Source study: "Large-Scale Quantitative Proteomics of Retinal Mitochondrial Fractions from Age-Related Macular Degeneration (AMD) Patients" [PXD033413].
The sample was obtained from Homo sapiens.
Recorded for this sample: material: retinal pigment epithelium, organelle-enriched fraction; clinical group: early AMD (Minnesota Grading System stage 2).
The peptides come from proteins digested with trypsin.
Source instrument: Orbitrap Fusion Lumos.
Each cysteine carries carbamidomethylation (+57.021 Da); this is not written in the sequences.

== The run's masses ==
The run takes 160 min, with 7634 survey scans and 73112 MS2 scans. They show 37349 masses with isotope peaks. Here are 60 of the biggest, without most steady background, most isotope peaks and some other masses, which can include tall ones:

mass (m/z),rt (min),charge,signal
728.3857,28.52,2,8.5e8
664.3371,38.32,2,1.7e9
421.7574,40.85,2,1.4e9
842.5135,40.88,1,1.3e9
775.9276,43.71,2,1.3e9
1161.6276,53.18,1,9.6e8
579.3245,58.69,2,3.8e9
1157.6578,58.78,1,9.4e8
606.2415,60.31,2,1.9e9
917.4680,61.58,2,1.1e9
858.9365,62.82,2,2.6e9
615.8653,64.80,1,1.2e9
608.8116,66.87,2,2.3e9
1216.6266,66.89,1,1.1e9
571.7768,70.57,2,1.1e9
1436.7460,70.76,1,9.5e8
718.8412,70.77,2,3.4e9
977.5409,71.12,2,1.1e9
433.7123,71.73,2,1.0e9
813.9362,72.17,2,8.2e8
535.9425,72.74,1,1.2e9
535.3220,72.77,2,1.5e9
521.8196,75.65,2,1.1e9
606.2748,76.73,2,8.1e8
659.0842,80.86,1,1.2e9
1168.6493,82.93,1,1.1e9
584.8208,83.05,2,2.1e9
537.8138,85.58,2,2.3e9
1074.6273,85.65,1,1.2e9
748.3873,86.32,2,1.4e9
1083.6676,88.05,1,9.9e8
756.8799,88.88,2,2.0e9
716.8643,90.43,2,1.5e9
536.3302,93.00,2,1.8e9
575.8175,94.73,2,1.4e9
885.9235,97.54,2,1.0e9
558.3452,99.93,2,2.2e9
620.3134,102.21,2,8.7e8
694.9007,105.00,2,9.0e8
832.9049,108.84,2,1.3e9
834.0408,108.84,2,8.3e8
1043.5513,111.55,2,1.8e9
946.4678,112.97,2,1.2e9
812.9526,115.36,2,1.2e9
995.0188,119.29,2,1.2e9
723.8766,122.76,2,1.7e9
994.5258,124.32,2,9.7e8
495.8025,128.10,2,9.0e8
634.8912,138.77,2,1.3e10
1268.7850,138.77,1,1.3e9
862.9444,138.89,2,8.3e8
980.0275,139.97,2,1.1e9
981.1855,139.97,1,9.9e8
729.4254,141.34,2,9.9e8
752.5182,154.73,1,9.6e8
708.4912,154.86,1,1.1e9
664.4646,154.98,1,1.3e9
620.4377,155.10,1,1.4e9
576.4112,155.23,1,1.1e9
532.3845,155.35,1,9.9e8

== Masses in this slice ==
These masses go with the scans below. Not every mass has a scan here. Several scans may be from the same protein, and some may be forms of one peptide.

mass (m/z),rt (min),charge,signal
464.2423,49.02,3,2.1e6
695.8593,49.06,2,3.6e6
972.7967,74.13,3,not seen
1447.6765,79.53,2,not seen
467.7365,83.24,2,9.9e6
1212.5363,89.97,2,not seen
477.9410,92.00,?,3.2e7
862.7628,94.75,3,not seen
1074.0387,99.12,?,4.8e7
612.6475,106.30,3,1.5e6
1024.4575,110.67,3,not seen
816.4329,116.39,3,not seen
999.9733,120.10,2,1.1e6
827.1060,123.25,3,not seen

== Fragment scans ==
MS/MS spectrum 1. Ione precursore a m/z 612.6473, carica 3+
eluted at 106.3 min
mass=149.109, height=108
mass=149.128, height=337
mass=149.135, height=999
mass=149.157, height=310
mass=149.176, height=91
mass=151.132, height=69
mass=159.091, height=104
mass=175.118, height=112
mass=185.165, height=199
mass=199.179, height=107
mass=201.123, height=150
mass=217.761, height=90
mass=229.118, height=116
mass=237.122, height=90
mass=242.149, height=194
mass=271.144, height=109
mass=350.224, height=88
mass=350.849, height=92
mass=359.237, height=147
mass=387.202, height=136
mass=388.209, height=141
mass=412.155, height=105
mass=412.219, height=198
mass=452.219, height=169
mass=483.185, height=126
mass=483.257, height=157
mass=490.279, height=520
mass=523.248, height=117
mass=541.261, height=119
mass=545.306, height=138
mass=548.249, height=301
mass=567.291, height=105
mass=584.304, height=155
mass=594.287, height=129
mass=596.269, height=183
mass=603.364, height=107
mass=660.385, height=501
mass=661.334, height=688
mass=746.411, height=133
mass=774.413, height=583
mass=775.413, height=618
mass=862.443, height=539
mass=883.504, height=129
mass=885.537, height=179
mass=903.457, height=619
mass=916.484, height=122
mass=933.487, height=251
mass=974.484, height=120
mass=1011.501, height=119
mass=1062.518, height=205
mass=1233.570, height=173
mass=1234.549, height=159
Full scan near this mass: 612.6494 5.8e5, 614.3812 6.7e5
Annotated peaks:
y3 +VAR[Methyl]: 359.24
y4 +M: 490.28
y5 +I: 603.36
y6 +G: 660.39
y7 +D: 775.41
y7++: 388.21
y8 +S: 862.44
y9 +A: 933.49
y10 +E: 1062.52
b4: 548.25
b5 +I: 661.33
b6 +L: 774.41
b7 +E: 903.46
b8 +A: 974.48
b11 +SDG: 1233.57
y10-NH3++: 523.25
Ranking: {"RFDEILEASDGIMVAR[Methyl]": "55%", "none of these": "45%"}

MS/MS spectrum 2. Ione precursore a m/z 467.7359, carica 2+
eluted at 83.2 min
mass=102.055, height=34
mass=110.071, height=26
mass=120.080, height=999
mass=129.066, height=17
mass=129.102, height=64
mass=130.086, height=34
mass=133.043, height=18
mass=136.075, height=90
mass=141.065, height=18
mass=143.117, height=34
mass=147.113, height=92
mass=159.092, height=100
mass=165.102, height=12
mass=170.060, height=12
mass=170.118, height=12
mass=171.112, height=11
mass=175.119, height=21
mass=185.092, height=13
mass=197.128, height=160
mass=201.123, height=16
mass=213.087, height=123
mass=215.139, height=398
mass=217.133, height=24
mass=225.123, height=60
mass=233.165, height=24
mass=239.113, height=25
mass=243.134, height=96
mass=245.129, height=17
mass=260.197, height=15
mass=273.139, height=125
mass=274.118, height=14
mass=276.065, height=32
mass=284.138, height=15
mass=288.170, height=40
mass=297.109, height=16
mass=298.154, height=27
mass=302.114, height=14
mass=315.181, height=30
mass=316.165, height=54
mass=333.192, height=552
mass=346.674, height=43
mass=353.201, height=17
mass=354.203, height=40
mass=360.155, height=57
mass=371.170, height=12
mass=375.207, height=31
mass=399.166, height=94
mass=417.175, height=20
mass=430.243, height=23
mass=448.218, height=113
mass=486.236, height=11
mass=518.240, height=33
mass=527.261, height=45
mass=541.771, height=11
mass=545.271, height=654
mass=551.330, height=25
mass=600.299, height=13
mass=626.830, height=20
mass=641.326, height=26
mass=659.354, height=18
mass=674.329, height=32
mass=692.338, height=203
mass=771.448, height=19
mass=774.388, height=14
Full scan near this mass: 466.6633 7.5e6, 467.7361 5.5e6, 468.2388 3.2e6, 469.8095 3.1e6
Annotated peaks:
y1 +K: 147.11
y2 +W: 333.19
y3 +D: 448.22
y4 +P: 545.27
y4++: 273.14
y5 +F: 692.34
y5++: 346.67
b2 +EL: 243.13
y1-H2O: 129.10
y1-NH3: 130.09
y2-H2O: 315.18
y2-NH3: 316.17
y4-H2O: 527.26
y5-H2O: 674.33
b2-H2O: 225.12
a1: 102.06
a2: 215.14
int. PD-CO: 185.09
int. PD: 213.09
int. FP-CO: 217.13
int. FP: 245.13
int. DW-CO: 274.12
int. DW: 302.11
int. FPD: 360.16
int. PDW: 399.17
F immonium: 120.08
W immonium: 159.09
Ranking: {"ELFPDWK": "99%"}

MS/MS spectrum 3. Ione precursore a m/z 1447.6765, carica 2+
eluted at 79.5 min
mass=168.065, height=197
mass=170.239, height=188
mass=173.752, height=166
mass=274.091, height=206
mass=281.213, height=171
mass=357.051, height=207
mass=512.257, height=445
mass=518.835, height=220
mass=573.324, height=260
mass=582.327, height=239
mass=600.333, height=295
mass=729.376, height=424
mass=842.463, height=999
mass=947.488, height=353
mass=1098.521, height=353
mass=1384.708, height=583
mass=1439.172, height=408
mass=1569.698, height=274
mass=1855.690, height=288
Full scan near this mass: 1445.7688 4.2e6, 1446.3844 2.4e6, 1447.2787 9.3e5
Annotated peaks:
y4: 512.26
b5: 600.33
b6 +E: 729.38
b7 +I: 842.46
b5-H2O: 582.33
parent-NH3++: 1439.17
Ranking: {"LTQKEEIPEEELNEDVEEIDHAER": "60%", "none of these": "40%"}

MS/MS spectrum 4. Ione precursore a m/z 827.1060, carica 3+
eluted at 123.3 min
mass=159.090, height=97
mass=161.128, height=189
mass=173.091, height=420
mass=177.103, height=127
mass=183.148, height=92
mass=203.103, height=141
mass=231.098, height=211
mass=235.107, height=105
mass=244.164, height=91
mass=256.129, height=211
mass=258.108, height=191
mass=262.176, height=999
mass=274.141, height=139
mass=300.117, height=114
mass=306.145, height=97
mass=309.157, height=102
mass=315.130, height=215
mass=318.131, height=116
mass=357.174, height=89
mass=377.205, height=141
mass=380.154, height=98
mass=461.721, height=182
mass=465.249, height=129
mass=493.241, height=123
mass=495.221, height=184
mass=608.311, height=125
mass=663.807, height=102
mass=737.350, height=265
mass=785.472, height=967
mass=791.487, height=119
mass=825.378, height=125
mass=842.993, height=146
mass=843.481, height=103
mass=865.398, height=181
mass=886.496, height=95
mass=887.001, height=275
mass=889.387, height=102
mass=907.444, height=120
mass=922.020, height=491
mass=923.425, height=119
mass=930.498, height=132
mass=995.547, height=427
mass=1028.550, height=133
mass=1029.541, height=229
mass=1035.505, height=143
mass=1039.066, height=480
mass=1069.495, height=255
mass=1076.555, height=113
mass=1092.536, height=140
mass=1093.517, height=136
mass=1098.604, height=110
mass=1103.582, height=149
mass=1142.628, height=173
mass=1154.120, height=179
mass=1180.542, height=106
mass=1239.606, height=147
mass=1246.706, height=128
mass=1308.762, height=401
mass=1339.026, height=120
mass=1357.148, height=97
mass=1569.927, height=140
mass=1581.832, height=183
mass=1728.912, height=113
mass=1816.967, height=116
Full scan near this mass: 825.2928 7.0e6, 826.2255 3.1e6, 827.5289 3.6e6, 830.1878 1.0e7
Annotated peaks: none made
Ranking: no peptide assigned

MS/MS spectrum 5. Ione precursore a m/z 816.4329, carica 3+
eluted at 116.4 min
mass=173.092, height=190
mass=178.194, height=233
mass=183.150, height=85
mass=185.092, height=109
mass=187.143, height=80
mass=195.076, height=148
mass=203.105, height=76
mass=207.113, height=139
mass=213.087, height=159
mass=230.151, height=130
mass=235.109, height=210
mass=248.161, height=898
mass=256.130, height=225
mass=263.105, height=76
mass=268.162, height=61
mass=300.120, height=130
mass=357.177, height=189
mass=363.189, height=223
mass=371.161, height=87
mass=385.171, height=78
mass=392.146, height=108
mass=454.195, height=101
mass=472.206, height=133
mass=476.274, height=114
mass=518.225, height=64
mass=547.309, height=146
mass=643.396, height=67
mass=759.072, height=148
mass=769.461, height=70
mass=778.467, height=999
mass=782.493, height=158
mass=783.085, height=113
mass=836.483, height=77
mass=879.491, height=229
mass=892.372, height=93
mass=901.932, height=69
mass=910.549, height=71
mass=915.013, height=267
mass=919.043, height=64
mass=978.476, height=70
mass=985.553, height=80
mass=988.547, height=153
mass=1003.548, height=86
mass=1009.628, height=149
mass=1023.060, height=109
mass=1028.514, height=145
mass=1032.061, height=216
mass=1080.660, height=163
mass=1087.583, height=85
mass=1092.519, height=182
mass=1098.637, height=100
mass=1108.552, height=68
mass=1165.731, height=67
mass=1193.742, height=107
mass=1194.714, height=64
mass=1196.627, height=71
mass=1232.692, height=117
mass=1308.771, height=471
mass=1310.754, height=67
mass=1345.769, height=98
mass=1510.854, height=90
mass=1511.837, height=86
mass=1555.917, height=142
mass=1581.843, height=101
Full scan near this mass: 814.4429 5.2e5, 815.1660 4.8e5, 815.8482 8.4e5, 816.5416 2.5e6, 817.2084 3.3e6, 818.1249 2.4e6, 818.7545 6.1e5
Annotated peaks:
y2 +TK: 248.16
y3 +D: 363.19
y4 +L: 476.27
y5 +A: 547.31
y11: 1232.69
y12 +L: 1345.77
y14 +PI: 1555.92
y14++: 778.47
y16++ +SD: 879.49
y17++ +A: 915.01
y18++ +F: 988.55
y19++ +S[Dehydrated]: 1023.06
y20++ +E: 1087.58
y21+++ +T: 759.07
b2 +TA: 173.09
b5 +TES[Dehydrated]: 472.21
b9: 892.37
y2-H2O: 230.15
y14-H2O++: 769.46
b3-H2O: 256.13
b4-H2O: 385.17
b5-H2O: 454.20
int. DP-CO: 185.09
int. DP: 213.09
int. TES[Dehydrated]: 300.12
int. PILYR: 643.40
Ranking: {"TATES[Dehydrated]FASDPILYRPVAVALDTK": "50%", "TATE[Dehydrated]SFASDPILYRPVAVALDTK": "30%", "TAT[Dehydrated]ESFASDPILYRPVAVALDTK": "5%"}

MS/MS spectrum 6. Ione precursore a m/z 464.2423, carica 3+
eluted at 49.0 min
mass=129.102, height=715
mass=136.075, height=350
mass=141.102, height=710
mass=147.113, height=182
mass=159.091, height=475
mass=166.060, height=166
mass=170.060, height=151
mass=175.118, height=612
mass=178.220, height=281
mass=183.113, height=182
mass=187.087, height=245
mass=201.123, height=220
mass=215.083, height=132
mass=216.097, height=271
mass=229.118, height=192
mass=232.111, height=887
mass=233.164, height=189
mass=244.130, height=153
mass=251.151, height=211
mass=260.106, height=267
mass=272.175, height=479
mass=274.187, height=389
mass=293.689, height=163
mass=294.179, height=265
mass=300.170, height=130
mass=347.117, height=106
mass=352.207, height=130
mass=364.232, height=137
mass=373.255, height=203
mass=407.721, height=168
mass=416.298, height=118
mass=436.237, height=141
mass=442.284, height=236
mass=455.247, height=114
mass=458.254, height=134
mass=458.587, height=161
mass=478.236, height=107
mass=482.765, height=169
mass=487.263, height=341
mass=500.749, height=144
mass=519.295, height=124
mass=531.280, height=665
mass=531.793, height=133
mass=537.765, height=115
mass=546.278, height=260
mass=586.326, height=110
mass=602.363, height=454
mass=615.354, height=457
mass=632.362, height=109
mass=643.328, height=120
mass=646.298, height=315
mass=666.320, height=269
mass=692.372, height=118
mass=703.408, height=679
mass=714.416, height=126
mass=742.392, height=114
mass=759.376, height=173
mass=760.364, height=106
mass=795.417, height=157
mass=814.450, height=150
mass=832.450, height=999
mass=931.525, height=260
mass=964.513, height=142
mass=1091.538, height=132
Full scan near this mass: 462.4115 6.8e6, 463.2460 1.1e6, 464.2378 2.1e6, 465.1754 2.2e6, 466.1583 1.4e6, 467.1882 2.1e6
Annotated peaks:
y1 +R: 175.12
y3 +IK: 416.30
y5 +GE: 602.36
y6 +T: 703.41
y6++: 352.21
y7 +E: 832.45
y8 +V: 931.53
y9++ +C: 546.28
b2 +LW: 300.17
y7-H2O++: 407.72
y9-NH3++: 537.77
a2: 272.18
W immonium: 159.09
Ranking: {"LWCVETGEIKR": "99%"}

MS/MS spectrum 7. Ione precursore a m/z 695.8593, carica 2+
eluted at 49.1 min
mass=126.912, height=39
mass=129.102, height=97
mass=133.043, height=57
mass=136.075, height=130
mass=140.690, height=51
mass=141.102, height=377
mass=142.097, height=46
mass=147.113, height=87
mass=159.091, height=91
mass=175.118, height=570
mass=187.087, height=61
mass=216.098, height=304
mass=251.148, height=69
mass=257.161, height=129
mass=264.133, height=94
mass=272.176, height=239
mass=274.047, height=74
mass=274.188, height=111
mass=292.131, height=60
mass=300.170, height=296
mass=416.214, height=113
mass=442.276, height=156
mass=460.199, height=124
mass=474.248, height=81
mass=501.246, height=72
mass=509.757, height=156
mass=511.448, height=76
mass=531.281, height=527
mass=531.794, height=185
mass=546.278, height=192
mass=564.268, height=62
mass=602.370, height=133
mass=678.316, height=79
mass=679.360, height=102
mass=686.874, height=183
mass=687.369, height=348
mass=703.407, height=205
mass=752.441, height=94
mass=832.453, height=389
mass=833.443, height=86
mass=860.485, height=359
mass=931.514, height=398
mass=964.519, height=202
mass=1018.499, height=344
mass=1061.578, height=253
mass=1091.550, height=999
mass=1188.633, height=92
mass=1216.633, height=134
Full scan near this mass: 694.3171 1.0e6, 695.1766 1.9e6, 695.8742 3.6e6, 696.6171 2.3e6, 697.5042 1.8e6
Same neutral mass as scan 6, at another charge and at about the same time. Recurring here: scan 6's b2, y1, y6, y7, y8 and y9++.
Annotated peaks:
y1 +R: 175.12
y6: 703.41
y7 +E: 832.45
y8 +V: 931.51
y9 +C: 1091.55
y9++: 546.28
b2 +LW: 300.17
b3 +C: 460.20
a2: 272.18
C(cam) immonium: 133.04
W immonium: 159.09
Ranking: {"LWCVETGEIKR": "99%"}

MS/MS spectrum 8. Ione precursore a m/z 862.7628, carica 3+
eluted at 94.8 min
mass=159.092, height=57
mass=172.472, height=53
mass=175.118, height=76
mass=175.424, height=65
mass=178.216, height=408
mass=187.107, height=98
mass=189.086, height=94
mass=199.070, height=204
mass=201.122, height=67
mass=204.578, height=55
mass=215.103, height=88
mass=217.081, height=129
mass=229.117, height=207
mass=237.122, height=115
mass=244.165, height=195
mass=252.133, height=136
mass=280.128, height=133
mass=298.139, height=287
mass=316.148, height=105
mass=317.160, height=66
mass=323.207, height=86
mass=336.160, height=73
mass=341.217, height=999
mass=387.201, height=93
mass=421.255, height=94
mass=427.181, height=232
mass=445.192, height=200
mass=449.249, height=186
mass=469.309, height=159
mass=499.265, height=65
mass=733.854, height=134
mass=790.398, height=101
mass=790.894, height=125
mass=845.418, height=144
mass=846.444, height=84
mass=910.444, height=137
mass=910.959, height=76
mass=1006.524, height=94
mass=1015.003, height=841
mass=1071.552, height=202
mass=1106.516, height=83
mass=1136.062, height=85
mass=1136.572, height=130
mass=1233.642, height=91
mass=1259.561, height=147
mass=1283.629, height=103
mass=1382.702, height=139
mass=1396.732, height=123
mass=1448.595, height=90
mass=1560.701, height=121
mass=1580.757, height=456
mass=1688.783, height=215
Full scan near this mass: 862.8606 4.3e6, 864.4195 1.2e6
Annotated peaks:
y2 +PK: 244.17
y3 +P: 341.22
y4 +K: 469.31
y13: 1580.76
y13++: 790.89
y17++: 1015.00
y18++ +L: 1071.55
y19++ +E: 1136.06
b2 +ES: 217.08
b3 +V: 316.15
b4 +E: 445.19
b9: 1006.52
y3-H2O: 323.21
y12-NH3++: 733.85
b2-H2O: 199.07
b3-H2O: 298.14
b4-H2O: 427.18
a2: 189.09
int. SV: 187.11
int. VE-CO: 201.12
int. VE: 229.12
int. PLTH: 449.25
y19++ isotope: 1136.57
Ranking: {"ESVELPLTHPEYYEEMGIKPPK": "90%"}

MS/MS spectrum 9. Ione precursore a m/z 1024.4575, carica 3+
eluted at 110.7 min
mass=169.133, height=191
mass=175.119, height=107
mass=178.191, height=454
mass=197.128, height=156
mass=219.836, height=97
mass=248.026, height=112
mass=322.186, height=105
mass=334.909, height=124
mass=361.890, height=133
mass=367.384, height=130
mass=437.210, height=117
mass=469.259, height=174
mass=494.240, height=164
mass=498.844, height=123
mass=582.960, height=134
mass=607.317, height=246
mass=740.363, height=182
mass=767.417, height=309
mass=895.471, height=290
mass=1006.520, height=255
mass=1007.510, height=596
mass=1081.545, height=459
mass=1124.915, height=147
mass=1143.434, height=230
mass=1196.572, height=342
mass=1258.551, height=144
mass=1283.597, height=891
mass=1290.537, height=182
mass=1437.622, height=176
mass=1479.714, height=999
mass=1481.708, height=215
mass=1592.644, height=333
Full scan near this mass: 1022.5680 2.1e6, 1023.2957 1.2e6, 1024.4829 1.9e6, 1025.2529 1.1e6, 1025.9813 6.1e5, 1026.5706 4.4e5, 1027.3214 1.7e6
Annotated peaks:
y1 +R: 175.12
y2 +F: 322.19
y3 +F: 469.26
y6 +GLQ: 767.42
y7 +Q: 895.47
y9 +GE: 1081.55
y10 +D: 1196.57
y11 +S: 1283.60
y13 +PV: 1479.71
y13++: 740.36
b4: 437.21
b5 +G: 494.24
b6 +I: 607.32
b10: 1143.43
b11 +F: 1290.54
b14 +SSQ: 1592.64
y8-H2O: 1006.52
y8-NH3: 1007.51
int. PV-CO: 169.13
int. PV: 197.13
Ranking: {"AHDLGITCCDFSSQPVSDGEQGLQFFR": "99%"}

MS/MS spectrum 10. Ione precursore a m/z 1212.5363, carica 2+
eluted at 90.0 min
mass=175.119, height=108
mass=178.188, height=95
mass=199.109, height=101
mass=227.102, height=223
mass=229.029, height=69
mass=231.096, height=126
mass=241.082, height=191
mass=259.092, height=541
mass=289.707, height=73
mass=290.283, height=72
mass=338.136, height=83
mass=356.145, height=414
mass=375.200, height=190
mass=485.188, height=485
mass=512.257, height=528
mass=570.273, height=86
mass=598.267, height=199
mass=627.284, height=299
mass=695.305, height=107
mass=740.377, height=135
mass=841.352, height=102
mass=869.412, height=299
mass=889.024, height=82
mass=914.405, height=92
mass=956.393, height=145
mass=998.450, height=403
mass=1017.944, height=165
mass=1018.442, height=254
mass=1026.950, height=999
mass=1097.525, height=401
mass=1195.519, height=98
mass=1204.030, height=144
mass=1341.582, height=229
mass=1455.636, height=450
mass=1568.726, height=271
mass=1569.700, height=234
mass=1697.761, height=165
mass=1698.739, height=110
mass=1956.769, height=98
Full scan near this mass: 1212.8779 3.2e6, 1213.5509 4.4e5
Annotated peaks:
y1 +R: 175.12
y3 +AE: 375.20
y4 +H: 512.26
y5 +D: 627.28
y6 +I: 740.38
y7 +E: 869.41
y8 +E: 998.45
y9 +V: 1097.53
y11 +ED: 1341.58
y12 +N: 1455.64
y13 +L: 1568.73
y14 +E: 1697.76
y17++ +PEE: 1026.95
b2 +EE: 259.09
b5 +IPE: 598.27
y17-H2O++: 1017.94
y17-NH3++: 1018.44
b2-H2O: 241.08
a2: 231.10
a5: 570.27
parent-NH3++: 1204.03
int. PE-CO: 199.11
int. PE: 227.10
int. PEE-H2O: 338.14
int. PEE: 356.15
int. PEEE: 485.19
Ranking: {"EEIPEEELNEDVEEIDHAER": "99%"}

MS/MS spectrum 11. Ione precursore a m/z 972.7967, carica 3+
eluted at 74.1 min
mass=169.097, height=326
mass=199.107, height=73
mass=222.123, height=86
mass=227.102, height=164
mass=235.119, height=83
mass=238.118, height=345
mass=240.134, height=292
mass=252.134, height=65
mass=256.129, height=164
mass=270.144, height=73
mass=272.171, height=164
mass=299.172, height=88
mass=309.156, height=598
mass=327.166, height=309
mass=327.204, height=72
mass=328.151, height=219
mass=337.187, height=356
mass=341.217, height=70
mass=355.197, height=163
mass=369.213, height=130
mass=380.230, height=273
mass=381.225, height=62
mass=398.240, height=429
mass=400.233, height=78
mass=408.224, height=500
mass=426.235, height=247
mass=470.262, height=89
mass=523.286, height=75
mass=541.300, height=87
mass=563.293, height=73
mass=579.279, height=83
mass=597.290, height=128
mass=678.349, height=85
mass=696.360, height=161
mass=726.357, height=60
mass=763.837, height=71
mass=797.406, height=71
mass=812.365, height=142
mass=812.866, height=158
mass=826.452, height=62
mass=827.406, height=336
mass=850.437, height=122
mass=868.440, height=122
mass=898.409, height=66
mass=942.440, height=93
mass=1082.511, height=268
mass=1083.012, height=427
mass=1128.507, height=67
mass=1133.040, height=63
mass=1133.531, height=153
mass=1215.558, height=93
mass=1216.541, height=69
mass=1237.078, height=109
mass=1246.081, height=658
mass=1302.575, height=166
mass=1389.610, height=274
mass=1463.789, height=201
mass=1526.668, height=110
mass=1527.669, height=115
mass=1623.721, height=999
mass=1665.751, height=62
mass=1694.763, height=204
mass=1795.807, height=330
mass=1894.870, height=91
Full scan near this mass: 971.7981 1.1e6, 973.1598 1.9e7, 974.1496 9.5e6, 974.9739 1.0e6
Annotated peaks:
y2 +PR: 272.17
y3 +Q: 400.23
y4 +Y: 563.29
y5 +Y: 726.36
y6 +T: 827.41
y7 +D: 942.44
y8 +W: 1128.51
y9 +S: 1215.56
y10 +S: 1302.58
y11 +S: 1389.61
y12 +H: 1526.67
y12++: 763.84
y13 +P: 1623.72
y13++: 812.37
y14 +A: 1694.76
y15 +T: 1795.81
y15++: 898.41
y16 +V: 1894.87
y19++ +PTA: 1082.51
y20++ +T: 1133.04
y22++ +PE: 1246.08
b2 +AP: 169.10
b3 +A: 240.13
b4 +S: 327.17
b5 +V: 426.24
b6 +P: 523.29
b9 +ETP: 850.44
y22-H2O++: 1237.08
b3-H2O: 222.12
b4-H2O: 309.16
b5-H2O: 408.22
a4: 299.17
a5: 398.24
int. TP: 199.11
int. PE: 227.10
int. PH: 235.12
int. PAS-H2O: 238.12
int. PTA-H2O: 252.13
int. PAS: 256.13
int. PTA: 270.14
int. PET: 328.15
int. PASV: 355.20
int. PTAV: 369.21
int. PTAVT: 470.26
int. PTAVTA: 541.30
int. PETPTA: 597.29
y13++ isotope: 812.87
y19++ isotope: 1083.01
y12 isotope: 1527.67
Ranking: {"APASVPETPTAVTAPHSSSWDTYYQPR": "99%"}

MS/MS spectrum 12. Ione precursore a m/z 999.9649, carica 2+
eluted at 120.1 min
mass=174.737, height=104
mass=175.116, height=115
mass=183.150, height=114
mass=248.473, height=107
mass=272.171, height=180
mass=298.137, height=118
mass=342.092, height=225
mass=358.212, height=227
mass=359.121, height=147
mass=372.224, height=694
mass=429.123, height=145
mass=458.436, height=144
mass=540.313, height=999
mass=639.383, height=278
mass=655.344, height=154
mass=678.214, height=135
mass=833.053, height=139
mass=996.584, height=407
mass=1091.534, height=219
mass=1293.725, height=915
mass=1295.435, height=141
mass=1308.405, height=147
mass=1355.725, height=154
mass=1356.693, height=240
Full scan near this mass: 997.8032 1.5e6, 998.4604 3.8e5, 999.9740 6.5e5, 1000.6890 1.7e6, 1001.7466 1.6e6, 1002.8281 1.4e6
Annotated peaks:
y4: 372.22
y6 +PA: 540.31
y7 +V: 639.38
y10 +PLF: 996.58
y13 +PAE: 1293.73
b3-H2O: 342.09
int. PAE: 298.14
int. PLF: 358.21
int. PAEPLF: 655.34
Ranking: {"EDDCWPAEPLFVPAPGAK": "90%"}

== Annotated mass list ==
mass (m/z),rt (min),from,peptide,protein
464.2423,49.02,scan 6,LWCVETGEIKR,MLST8
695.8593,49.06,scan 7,LWCVETGEIKR,MLST8
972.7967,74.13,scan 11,APASVPETPTAVTAPHSSSWDTYYQPR,ABHD16A
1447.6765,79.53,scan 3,LTQKEEIPEEELNEDVEEIDHAER (uncertain),"ATP2B2, if the peptide is right"
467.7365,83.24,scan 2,ELFPDWK,ETFDH
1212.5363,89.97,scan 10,EEIPEEELNEDVEEIDHAER,ATP2B2
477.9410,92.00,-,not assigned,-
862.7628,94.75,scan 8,ESVELPLTHPEYYEEMGIKPPK,PSMC1
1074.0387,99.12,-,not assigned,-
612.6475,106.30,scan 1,RFDEILEASDGIMVAR[Methyl] (uncertain),"PKM, if the peptide is right"
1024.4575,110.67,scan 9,AHDLGITCCDFSSQPVSDGEQGLQFFR,WDSUB1
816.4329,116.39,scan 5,TATES[Dehydrated]FASDPILYRPVAVALDTK (site uncertain),PKM
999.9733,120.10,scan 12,EDDCWPAEPLFVPAPGAK,BCO1
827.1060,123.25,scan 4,not assigned,-